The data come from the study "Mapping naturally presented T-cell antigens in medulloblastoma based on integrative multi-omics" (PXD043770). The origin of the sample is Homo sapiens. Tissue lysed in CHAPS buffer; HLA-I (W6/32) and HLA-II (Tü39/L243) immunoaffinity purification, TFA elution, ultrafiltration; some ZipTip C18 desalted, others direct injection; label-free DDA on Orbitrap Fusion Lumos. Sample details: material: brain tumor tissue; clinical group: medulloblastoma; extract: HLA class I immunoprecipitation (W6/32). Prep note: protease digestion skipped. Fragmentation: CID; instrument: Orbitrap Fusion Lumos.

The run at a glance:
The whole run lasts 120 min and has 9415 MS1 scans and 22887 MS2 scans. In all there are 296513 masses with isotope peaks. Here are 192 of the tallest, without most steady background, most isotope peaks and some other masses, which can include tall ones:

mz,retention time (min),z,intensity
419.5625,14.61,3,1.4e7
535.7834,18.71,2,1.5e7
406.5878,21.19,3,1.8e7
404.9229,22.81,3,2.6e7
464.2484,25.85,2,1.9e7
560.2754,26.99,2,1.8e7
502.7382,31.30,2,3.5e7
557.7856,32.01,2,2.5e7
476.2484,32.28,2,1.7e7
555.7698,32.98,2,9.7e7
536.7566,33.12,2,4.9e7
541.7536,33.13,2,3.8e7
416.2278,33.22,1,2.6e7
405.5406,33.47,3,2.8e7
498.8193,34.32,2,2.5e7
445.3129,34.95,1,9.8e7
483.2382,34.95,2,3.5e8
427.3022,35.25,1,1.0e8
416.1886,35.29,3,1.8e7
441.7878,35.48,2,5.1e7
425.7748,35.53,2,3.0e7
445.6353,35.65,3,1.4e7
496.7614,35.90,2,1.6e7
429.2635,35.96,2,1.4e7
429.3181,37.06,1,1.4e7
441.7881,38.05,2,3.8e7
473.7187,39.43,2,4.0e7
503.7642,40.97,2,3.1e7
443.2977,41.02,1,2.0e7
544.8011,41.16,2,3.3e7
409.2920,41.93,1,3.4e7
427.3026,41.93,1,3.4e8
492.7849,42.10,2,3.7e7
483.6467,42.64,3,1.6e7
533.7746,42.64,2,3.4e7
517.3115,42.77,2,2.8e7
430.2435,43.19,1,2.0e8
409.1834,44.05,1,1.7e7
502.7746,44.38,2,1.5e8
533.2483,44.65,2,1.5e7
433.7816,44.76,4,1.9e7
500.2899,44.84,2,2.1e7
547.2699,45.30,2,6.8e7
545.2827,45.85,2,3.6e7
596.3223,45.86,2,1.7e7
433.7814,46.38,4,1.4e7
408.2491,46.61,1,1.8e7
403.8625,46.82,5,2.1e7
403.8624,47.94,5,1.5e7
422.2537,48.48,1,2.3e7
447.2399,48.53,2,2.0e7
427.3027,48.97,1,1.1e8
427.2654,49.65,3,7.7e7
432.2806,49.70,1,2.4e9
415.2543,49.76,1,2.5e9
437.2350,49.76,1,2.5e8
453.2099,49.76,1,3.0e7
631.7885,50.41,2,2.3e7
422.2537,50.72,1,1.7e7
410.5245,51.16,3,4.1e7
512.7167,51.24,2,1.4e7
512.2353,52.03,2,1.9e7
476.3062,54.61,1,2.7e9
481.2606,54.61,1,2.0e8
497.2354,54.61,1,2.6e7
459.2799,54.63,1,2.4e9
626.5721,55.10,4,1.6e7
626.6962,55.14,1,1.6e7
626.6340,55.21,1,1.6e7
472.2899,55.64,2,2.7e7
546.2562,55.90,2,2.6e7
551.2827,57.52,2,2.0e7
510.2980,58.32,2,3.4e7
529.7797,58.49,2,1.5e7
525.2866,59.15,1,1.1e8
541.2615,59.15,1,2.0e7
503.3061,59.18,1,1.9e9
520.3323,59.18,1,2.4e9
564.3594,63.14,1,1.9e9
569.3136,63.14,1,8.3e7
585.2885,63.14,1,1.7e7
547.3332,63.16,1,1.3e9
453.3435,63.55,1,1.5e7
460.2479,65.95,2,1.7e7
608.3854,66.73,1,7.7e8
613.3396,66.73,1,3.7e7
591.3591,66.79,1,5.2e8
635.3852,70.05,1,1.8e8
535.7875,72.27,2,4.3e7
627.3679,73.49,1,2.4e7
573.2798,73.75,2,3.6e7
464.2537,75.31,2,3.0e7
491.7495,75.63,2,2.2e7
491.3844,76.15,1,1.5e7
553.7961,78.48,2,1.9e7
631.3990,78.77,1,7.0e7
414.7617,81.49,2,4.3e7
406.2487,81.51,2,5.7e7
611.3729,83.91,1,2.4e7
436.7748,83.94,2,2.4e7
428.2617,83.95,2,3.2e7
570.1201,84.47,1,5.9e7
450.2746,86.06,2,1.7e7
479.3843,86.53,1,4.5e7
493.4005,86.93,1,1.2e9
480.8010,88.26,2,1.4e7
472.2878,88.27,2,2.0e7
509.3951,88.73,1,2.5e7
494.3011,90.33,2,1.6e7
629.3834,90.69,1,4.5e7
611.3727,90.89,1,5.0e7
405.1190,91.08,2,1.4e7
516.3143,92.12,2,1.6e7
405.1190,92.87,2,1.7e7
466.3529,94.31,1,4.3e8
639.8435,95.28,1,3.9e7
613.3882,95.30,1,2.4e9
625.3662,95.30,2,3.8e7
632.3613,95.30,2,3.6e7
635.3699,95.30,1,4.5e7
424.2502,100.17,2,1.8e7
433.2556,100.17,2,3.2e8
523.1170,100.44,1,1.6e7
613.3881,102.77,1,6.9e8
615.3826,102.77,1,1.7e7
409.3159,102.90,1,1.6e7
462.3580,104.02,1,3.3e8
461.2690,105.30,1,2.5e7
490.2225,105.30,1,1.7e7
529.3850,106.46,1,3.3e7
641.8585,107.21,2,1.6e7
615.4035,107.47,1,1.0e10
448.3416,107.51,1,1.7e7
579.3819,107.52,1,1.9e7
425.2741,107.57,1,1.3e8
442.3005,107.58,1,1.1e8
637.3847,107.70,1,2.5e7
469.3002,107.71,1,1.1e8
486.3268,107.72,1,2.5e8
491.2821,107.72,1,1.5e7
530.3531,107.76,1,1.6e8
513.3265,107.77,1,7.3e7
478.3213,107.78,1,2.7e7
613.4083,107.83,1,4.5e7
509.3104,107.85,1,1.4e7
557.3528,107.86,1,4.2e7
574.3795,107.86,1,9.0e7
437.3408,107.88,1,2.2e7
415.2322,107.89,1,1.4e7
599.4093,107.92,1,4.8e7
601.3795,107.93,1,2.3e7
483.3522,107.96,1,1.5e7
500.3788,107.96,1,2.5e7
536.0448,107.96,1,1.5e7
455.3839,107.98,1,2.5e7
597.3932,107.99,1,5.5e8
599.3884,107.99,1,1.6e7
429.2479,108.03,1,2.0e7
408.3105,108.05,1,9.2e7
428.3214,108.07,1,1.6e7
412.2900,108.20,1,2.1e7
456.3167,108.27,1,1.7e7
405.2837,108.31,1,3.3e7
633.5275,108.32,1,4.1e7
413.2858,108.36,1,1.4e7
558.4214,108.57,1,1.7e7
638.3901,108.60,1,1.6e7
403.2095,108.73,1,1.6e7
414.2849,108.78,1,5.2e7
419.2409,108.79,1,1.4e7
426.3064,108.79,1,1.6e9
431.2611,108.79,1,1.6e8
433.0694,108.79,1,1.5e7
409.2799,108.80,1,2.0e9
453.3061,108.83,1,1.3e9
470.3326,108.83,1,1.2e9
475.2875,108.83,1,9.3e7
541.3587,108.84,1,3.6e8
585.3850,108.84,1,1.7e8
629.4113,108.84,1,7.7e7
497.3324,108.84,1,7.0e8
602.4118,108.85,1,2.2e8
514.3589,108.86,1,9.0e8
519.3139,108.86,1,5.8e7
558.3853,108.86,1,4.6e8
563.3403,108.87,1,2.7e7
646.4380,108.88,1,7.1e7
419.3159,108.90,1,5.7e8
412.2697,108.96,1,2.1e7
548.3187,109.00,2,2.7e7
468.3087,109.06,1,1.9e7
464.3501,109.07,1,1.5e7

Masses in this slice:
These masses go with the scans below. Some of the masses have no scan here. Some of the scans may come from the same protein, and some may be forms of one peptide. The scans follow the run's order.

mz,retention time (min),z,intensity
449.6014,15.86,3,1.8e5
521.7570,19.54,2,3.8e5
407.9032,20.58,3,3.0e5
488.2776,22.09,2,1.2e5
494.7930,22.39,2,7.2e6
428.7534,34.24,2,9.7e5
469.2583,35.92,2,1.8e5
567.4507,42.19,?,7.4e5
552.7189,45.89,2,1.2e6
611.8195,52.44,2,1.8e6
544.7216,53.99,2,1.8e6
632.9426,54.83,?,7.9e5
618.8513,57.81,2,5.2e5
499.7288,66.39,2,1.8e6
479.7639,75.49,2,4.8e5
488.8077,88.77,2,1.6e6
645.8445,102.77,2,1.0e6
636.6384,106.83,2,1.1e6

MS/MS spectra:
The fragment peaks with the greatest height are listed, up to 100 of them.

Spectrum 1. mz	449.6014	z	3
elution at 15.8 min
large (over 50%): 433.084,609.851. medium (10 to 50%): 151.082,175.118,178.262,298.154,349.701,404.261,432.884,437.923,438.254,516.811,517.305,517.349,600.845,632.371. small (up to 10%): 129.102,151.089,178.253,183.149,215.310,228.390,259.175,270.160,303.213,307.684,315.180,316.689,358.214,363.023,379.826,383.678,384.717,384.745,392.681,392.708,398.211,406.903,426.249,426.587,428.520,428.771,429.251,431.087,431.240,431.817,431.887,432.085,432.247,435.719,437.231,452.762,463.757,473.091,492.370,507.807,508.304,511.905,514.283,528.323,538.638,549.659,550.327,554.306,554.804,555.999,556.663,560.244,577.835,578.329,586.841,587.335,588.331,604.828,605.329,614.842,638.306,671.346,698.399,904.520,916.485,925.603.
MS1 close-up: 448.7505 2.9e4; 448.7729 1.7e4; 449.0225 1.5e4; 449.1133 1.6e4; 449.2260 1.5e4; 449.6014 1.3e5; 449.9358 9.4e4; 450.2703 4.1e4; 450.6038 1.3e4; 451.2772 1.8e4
Explained peaks:
y1	175.118
y2	303.213
y3	404.261
y4	517.349
y4^2	259.175
y5	632.371
y5^2	316.689
y8	904.520
y8^2	452.762
y9^2	516.811
y10^2	609.851
y10^3	406.903
b2	315.180
b5	587.335
b6^2	358.214
b10^2	586.841
y5-H2O^2	307.684
y9-H2O^2	507.807
y10-H2O^2	600.845
b2-NH3	298.154
b3-NH3	426.249
b6-NH3	698.399
b6-NH3^2	349.701
b8-NH3^2	463.757
b9-NH3^2	514.283
b10-H2O^2	577.835
b10-NH3^2	578.329
Best candidate: KWKSGKDLTKR (99%)

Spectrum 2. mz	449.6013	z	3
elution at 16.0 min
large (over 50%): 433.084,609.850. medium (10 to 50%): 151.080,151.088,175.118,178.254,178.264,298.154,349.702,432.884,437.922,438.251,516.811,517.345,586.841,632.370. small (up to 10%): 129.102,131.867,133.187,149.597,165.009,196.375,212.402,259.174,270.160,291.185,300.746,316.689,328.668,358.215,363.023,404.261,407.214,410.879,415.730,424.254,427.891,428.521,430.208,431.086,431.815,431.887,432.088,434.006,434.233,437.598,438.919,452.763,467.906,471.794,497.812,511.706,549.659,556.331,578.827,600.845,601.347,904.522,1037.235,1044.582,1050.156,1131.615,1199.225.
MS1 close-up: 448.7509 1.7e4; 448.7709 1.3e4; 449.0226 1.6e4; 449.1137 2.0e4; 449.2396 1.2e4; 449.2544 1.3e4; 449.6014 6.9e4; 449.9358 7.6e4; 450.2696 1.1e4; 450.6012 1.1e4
Same precursor as scan 1 and at about the same time. The peaks in common include scan 1's y4, y4^2, y5, y5^2, y8, y8^2, y9^2 and y10^2.
Explained peaks:
y1	175.118
y3	404.261
y4	517.345
y4^2	259.174
y5	632.370
y5^2	316.689
y8	904.522
y8^2	452.763
y9^2	516.811
y10^2	609.850
b6^2	358.215
b7^2	415.730
b9	1044.582
b10^2	586.841
y10-H2O^2	600.845
b2-NH3	298.154
b6-NH3^2	349.702
b7-NH3^2	407.214
y10-H2O^2 13C	601.347
Best candidate: KWKSGKDLTKR (99%)

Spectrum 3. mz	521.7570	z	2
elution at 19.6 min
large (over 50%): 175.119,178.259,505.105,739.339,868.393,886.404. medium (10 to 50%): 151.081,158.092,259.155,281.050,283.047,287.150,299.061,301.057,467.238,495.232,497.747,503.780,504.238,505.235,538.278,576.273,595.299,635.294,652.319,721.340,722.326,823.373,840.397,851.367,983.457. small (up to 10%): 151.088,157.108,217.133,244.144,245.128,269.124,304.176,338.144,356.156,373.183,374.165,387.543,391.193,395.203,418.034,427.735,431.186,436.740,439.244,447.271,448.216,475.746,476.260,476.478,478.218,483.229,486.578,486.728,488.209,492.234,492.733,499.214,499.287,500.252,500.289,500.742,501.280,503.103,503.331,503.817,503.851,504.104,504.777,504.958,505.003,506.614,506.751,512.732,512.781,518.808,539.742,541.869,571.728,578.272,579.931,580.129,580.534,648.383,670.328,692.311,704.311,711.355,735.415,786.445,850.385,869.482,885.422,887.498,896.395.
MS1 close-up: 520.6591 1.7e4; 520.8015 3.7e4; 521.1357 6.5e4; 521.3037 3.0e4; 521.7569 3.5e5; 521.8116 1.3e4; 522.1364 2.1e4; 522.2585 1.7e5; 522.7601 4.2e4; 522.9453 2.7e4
Explained peaks:
y1	175.119
y3	391.193
y4	448.216
y5	505.235
y6	576.273
y8	886.404
b2	304.176
b3	467.238
b4	538.278
b5	595.299
b6	652.319
b8	868.393
y1-H2O	157.108
y1-NH3	158.092
y3-H2O	373.183
y3-NH3	374.165
y4-NH3	431.186
y5-NH3	488.209
b2-NH3	287.150
b5-NH3	578.272
b6-NH3	635.294
b7-H2O	721.340
b7-NH3	722.326
b8-H2O	850.385
b8-NH3	851.367
a3	439.244
a8	840.397
Best candidate: RFYAGGSER (99%)

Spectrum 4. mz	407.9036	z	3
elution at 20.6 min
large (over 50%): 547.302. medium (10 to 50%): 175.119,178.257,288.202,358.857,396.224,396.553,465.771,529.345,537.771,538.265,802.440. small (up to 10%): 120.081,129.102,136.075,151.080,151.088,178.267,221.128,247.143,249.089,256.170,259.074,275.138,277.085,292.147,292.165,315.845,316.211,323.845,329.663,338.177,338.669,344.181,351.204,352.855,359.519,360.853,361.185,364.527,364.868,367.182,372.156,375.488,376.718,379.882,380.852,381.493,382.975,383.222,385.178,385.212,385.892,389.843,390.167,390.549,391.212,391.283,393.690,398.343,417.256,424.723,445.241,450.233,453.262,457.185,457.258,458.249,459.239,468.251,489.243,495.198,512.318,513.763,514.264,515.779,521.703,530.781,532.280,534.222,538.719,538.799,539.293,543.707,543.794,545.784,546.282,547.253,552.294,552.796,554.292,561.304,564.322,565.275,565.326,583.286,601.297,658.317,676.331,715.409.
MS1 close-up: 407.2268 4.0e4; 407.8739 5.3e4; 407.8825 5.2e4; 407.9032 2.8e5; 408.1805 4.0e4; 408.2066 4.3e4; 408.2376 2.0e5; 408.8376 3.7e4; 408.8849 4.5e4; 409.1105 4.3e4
Explained peaks:
y1	175.119
y2	288.202
y4	529.345
y6	715.409
y7	802.440
y8^2	465.771
y9^2	547.302
b2	292.165
y4-NH3	512.318
y8-NH3^2	457.258
b2-NH3	275.138
b6-NH3	676.331
b6-H2O^2	338.177
b6-NH3^2	338.669
b8-NH3^2	459.239
b9-NH3^2	515.779
immonium Y	136.075
Best candidate: KYKSGEQILR (99%)

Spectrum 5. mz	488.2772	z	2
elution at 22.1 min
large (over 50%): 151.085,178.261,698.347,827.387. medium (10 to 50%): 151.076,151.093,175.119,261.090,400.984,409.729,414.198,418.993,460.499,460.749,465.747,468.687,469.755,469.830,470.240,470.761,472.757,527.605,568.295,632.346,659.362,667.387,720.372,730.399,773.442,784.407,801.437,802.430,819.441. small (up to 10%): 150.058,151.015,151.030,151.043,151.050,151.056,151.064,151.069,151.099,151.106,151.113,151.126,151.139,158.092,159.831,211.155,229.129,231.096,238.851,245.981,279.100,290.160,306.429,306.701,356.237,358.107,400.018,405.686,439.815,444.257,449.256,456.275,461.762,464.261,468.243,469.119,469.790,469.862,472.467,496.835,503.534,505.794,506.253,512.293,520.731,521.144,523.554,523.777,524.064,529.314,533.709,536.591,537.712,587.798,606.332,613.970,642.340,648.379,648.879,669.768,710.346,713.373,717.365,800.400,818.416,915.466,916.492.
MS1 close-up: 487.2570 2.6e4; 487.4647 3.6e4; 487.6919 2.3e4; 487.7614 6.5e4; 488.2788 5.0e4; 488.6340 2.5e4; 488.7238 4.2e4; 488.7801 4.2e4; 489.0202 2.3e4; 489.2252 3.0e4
Explained peaks:
y1	175.119
y4	464.261
y6	606.332
y7	720.372
y8	819.441
b5	512.293
b6	659.362
b7	730.399
b8	801.437
y1-NH3	158.092
y2-NH3	229.129
b6-NH3	642.340
b7-NH3	713.373
b8-NH3	784.407
a8	773.442
Best candidate: RVNAAFAAR (99%)

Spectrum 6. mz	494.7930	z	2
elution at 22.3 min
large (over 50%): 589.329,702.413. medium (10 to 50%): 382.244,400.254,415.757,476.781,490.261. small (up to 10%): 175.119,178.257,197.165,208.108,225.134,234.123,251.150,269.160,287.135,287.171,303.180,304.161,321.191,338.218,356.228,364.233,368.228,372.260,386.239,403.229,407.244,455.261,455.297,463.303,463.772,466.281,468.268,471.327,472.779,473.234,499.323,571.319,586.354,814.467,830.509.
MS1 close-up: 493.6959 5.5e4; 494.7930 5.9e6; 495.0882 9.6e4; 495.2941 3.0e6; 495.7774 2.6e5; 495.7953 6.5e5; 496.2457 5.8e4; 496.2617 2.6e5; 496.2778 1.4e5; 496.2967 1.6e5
Explained peaks:
y1	175.119
y2	304.161
y3	403.229
y4	490.261
y5	589.329
y6	702.413
y7	830.509
y7^2	415.757
y8^2	466.281
b3	287.171
b4	400.254
b5	499.323
b6	586.354
b8	814.467
y2-NH3	287.135
y4-NH3	473.234
y5-H2O	571.319
y7-NH3^2	407.244
b3-H2O	269.160
b4-H2O	382.244
a4	372.260
a5	471.327
Best candidate: GTKIVSVER (99%)

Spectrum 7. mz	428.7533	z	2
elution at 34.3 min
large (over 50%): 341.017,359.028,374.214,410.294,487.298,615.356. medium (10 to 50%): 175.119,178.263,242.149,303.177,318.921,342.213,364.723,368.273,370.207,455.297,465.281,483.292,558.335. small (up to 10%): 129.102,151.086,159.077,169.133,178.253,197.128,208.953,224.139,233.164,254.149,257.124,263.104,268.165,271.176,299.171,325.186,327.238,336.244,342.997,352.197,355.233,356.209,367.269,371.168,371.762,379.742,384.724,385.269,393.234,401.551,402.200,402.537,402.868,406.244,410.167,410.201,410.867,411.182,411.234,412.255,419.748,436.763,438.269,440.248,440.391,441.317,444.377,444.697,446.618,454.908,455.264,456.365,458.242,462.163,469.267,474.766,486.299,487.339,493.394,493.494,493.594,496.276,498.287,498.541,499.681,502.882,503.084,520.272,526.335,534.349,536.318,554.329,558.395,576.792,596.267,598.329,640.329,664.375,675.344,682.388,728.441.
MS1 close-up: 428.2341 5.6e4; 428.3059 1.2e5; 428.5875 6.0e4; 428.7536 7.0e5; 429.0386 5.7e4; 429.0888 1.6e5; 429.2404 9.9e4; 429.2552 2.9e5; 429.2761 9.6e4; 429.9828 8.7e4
Explained peaks:
y1	175.119
y2	303.177
y3	374.214
y4	487.298
y5	558.335
y6	615.356
y7	728.441
y7^2	364.723
y8^2	393.234
b3	242.149
b4	299.171
b5	370.207
b6	483.292
b7	554.329
b8	682.388
y6-NH3	598.329
y7-NH3^2	356.209
y8-NH3^2	384.724
b3-H2O	224.139
b5-H2O	352.197
b6-H2O	465.281
b7-H2O	536.318
b8-H2O	664.375
a4	271.176
a5	342.213
a6	455.297
a7	526.335
p-H2O^2	419.748
LGAL internal	355.233
Best candidate: AGLGALAQR (99%)

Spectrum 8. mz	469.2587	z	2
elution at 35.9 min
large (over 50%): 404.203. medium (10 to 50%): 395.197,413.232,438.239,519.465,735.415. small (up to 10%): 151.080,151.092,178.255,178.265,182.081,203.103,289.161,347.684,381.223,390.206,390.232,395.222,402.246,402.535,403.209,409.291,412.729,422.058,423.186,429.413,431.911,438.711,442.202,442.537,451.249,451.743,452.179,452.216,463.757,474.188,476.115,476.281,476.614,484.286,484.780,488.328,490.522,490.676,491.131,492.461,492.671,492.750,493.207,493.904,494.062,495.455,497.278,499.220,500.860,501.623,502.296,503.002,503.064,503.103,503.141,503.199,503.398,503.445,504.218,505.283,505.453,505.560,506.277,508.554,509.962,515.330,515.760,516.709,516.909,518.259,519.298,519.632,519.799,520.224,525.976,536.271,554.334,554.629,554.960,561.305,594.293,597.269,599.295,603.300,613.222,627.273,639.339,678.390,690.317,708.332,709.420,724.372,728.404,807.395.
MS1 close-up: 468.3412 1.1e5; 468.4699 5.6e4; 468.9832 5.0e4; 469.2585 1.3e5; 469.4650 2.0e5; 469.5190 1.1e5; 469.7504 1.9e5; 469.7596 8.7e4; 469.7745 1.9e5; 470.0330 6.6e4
Explained peaks:
y2	289.161
y3	402.246
y4	515.330
y5	678.390
y6	735.415
b2	203.103
b4	423.186
b5	536.271
b5-H2O	518.259
Best candidate: TTGYLLNR (90%)

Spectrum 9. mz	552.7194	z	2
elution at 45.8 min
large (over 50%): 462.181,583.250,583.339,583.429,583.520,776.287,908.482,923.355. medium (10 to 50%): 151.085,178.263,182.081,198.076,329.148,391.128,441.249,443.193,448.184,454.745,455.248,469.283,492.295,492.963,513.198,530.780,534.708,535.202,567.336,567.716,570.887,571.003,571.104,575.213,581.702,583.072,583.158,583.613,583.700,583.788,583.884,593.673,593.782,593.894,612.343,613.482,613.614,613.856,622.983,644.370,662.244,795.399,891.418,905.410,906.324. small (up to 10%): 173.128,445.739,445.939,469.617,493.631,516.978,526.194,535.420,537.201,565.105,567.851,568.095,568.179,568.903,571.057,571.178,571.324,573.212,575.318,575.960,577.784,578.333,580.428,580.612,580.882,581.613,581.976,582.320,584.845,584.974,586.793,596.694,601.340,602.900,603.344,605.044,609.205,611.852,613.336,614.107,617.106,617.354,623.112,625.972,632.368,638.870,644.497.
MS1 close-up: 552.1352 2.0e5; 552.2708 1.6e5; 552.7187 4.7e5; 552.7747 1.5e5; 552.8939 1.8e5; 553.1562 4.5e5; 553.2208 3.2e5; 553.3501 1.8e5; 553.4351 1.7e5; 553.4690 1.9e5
Explained peaks:
y1	182.081
y2	329.148
y3	443.193
b3	391.128
b5	575.213
b6	662.244
b7	776.287
b8	923.355
y4-NH3	513.198
b8-NH3	906.324
Best candidate: QM[Oxidation]DPSSNFY (99%)

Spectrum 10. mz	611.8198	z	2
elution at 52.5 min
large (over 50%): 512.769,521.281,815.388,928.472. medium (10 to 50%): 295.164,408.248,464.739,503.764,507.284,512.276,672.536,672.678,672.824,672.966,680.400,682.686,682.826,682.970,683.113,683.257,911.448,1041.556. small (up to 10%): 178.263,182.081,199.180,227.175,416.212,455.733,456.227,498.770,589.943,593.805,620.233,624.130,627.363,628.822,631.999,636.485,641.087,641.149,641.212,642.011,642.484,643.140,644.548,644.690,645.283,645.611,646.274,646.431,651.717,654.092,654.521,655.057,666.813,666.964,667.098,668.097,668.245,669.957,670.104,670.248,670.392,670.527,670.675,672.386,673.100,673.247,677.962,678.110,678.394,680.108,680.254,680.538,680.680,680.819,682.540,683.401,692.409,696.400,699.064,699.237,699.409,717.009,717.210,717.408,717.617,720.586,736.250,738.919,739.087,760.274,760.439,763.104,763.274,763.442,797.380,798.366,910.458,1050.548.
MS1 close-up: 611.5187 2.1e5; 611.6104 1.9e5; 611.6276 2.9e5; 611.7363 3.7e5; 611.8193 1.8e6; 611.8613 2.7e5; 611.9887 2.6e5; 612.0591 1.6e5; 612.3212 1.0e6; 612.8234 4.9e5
Explained peaks:
y1	182.081
y2	295.164
y3	408.248
y9	1050.548
b4	416.212
b6	645.283
b8	815.388
b9	928.472
b9^2	464.739
b10	1041.556
b10^2	521.281
b8-H2O	797.380
b8-NH3	798.366
b9-H2O	910.458
b9-NH3	911.448
b9-H2O^2	455.733
b9-NH3^2	456.227
b10-H2O^2	512.276
b10-NH3^2	512.769
IL-CO internal	199.180
IL internal	227.175
Best candidate: ATDKDNGILLY (99%)

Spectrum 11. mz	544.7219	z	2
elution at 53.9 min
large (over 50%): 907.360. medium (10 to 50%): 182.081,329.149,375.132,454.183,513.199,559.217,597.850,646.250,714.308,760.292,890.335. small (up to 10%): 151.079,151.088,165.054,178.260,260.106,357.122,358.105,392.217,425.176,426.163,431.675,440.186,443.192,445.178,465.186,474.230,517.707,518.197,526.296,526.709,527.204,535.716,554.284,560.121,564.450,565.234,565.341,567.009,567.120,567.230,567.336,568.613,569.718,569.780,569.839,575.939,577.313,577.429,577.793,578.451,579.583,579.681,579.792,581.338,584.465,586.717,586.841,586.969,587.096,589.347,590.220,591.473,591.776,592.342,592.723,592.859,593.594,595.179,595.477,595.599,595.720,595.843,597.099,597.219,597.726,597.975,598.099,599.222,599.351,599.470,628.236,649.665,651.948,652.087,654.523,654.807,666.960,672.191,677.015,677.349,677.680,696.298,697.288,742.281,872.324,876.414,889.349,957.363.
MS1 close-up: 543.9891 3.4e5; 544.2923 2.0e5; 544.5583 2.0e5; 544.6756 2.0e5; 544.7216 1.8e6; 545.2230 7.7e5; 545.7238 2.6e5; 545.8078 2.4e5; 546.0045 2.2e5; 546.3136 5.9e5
Relative to scan 9, this peptide measures about 15.99 Da lighter. Recurring here: that scan's y1, y2 and y3. Shifted by that mass: that scan's b3 to 375.132, b5 to 559.217, b6 to 646.250, b7 to 760.292, b8 to 907.360.
Explained peaks:
y1	182.081
y2	329.149
y3	443.192
y6	714.308
b2	260.106
b3	375.132
b5	559.217
b6	646.250
b7	760.292
b8	907.360
y3-NH3	426.163
y4-NH3	513.199
y6-H2O	696.298
y6-NH3	697.288
b3-H2O	357.122
b3-NH3	358.105
b6-H2O	628.236
b7-H2O	742.281
b8-H2O	889.349
b8-NH3	890.335
p-H2O^2	535.716
Best candidate: QMDPSSNFY (99%)

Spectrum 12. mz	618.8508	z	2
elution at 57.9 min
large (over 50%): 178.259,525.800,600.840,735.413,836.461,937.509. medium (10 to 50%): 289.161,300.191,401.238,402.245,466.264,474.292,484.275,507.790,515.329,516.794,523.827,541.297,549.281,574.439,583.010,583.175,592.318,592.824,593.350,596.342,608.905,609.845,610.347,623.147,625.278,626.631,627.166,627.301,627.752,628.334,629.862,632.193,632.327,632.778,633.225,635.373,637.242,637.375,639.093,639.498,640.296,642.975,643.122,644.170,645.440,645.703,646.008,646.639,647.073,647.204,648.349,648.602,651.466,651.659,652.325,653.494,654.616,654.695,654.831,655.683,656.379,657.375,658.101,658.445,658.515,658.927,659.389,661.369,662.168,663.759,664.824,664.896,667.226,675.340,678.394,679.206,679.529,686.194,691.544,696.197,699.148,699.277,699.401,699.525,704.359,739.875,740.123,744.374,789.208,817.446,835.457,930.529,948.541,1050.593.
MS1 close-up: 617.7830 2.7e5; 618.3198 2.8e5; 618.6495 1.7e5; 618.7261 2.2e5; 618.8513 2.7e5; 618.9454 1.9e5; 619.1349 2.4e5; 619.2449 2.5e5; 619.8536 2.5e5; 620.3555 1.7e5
Relative to scan 8, this peptide measures about 299.18 Da heavier. Shared peaks include that scan's y2, y3, y4, y5 and y6. Moved by the same mass: that scan's b5 to 835.457 (b8 here).
Explained peaks:
y2	289.161
y3	402.245
y4	515.329
y5	678.394
y6	735.413
y7	836.461
y8	937.509
y9	1050.593
y9^2	525.800
b3	300.191
b4	401.238
b8	835.457
b9	948.541
y5-NH3	661.369
y9-H2O^2	516.794
b5-H2O	484.275
b6-H2O	541.297
b7-H2O	704.359
b8-H2O	817.446
b9-H2O	930.529
p-H2O^2	609.845
p-H2O^2 13C	610.347
Best candidate: SVLTTGYLLNR (99%)

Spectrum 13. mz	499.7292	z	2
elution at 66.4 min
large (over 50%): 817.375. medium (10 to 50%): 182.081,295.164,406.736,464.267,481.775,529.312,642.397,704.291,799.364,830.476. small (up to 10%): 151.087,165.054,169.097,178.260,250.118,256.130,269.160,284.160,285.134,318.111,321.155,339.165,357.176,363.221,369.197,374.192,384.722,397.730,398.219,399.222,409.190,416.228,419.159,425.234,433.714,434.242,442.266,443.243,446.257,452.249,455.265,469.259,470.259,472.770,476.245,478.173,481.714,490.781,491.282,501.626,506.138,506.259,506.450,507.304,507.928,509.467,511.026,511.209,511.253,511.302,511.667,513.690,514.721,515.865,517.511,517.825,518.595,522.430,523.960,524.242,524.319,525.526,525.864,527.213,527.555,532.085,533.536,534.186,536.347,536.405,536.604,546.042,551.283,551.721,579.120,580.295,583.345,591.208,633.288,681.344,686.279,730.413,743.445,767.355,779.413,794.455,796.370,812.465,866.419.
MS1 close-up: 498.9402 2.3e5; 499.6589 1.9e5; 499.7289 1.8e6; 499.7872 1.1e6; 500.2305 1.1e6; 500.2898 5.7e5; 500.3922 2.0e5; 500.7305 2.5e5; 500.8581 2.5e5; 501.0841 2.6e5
Explained peaks:
y1	182.081
y2	295.164
y5	580.295
y6	681.344
y7	796.370
b3	318.111
b4	419.159
b5	534.186
b6	591.208
b7	704.291
b8	817.375
b7-H2O	686.279
b8-H2O	799.364
DGLL internal	399.222
Best candidate: AMDTDGLLY (99%)
Further peaks fit a co-eluting peptide: APSTIIFHL, 2+, precursor 499.79. Ions: b2 169.097, b3 256.130, y2 269.160, b4 357.176, y3 416.228, b5 470.259, y4 529.312, b6 583.345, y5 642.397, b7 730.413, y6 743.445, y7 830.476

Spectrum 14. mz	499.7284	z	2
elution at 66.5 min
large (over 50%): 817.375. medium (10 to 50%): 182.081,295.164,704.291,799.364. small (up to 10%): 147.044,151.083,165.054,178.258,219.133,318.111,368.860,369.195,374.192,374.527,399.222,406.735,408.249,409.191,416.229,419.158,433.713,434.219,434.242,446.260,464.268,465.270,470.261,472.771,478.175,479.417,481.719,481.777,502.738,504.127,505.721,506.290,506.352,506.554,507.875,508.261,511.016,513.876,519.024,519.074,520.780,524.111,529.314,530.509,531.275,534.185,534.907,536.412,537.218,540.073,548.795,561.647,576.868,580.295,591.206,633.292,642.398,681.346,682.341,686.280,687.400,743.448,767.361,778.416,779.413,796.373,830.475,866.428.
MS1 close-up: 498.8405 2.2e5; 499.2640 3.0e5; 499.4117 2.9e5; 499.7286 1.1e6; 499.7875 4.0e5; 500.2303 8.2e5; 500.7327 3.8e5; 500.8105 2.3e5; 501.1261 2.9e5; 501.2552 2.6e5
Same precursor as scan 13 and at about the same time. Shared peaks include that scan's b6, b7, b8, y1, y2, y5, y6 and y7.
Explained peaks:
y1	182.081
y2	295.164
y3	408.249
y4	465.270
y5	580.295
y6	681.346
y7	796.373
b3	318.111
b4	419.158
b5	534.185
b6	591.206
b7	704.291
b8	817.375
b7-H2O	686.280
b8-H2O	799.364
DGLL internal	399.222
Best candidate: AMDTDGLLY (99%)
Further peaks fit a co-eluting peptide: APSTIIFHL, 2+, precursor 499.79. Ions: y3 416.229, b5 470.261, y4 529.314, y5 642.398, y6 743.448, y7 830.475

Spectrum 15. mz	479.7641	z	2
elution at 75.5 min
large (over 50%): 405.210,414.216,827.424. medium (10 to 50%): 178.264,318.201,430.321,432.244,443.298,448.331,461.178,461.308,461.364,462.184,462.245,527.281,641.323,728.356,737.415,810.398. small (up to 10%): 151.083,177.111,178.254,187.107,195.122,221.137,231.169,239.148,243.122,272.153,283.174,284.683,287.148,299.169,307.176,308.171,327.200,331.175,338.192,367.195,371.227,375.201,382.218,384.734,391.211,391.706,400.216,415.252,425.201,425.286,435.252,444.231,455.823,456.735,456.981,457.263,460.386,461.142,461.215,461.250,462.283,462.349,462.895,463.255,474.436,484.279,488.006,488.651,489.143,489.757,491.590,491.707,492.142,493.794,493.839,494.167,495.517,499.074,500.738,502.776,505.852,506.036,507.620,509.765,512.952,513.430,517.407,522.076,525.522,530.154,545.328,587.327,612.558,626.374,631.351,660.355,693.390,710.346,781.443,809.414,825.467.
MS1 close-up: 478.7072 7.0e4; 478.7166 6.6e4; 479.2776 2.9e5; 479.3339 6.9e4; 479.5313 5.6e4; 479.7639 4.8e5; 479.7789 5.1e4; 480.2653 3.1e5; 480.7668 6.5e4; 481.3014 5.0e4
Explained peaks:
y2	231.169
y3	318.201
y4	432.244
y5	545.328
y6	660.355
b3	299.169
b5	527.281
b6	641.323
b7	728.356
b8	827.424
b7-H2O	710.346
b8-H2O	809.414
b8-NH3	810.398
Best candidate: NALDLNSVL (99%)

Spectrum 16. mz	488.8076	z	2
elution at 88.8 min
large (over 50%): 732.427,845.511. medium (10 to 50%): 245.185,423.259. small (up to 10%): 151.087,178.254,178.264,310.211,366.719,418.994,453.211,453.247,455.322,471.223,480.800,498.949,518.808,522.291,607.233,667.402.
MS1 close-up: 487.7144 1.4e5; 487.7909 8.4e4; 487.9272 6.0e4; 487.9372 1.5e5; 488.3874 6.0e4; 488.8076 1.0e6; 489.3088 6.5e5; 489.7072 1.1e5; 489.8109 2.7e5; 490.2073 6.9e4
Explained peaks:
y2	245.185
y4	455.322
y6	667.402
b3	310.211
b5	522.291
b7	732.427
b8	845.511
Best candidate: LPVPDPILL (99%)

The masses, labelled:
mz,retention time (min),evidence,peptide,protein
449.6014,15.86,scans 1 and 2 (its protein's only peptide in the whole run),KWKSGKDLTKR,SET (rests on one peptide)
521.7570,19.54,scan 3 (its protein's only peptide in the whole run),RFYAGGSER,NSFL1C (rests on one peptide)
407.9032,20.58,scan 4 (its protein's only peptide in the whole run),KYKSGEQILR,ACTR6 (rests on one peptide)
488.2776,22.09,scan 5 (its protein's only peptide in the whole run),RVNAAFAAR,KRI1 (rests on one peptide)
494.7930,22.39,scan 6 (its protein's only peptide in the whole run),GTKIVSVER,CAVIN2 (rests on one peptide)
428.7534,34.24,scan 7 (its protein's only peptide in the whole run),AGLGALAQR,KCTD5 (rests on one peptide)
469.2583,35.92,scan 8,TTGYLLNR,CKMT2
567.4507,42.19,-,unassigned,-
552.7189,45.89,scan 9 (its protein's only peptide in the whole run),QM[Oxidation]DPSSNFY,RASGEF1B (rests on one peptide)
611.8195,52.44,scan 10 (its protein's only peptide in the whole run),ATDKDNGILLY,SLIT3 (rests on one peptide)
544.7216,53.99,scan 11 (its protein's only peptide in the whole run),QMDPSSNFY,RASGEF1B (rests on one peptide)
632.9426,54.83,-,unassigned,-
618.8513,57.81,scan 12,SVLTTGYLLNR,CKMT2
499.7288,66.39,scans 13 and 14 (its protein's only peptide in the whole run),AMDTDGLLY,FGF1 (rests on one peptide)
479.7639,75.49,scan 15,NALDLNSVL,AIMP2
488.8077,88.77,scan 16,LPVPDPILL,PSME3
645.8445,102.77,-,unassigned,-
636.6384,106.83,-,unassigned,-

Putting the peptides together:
- Scans 8 and 12: 2 peptides of Creatine kinase S-type, mitochondrial (CKMT2, P17540). These scans cover residues 24-34 of its 419 residues.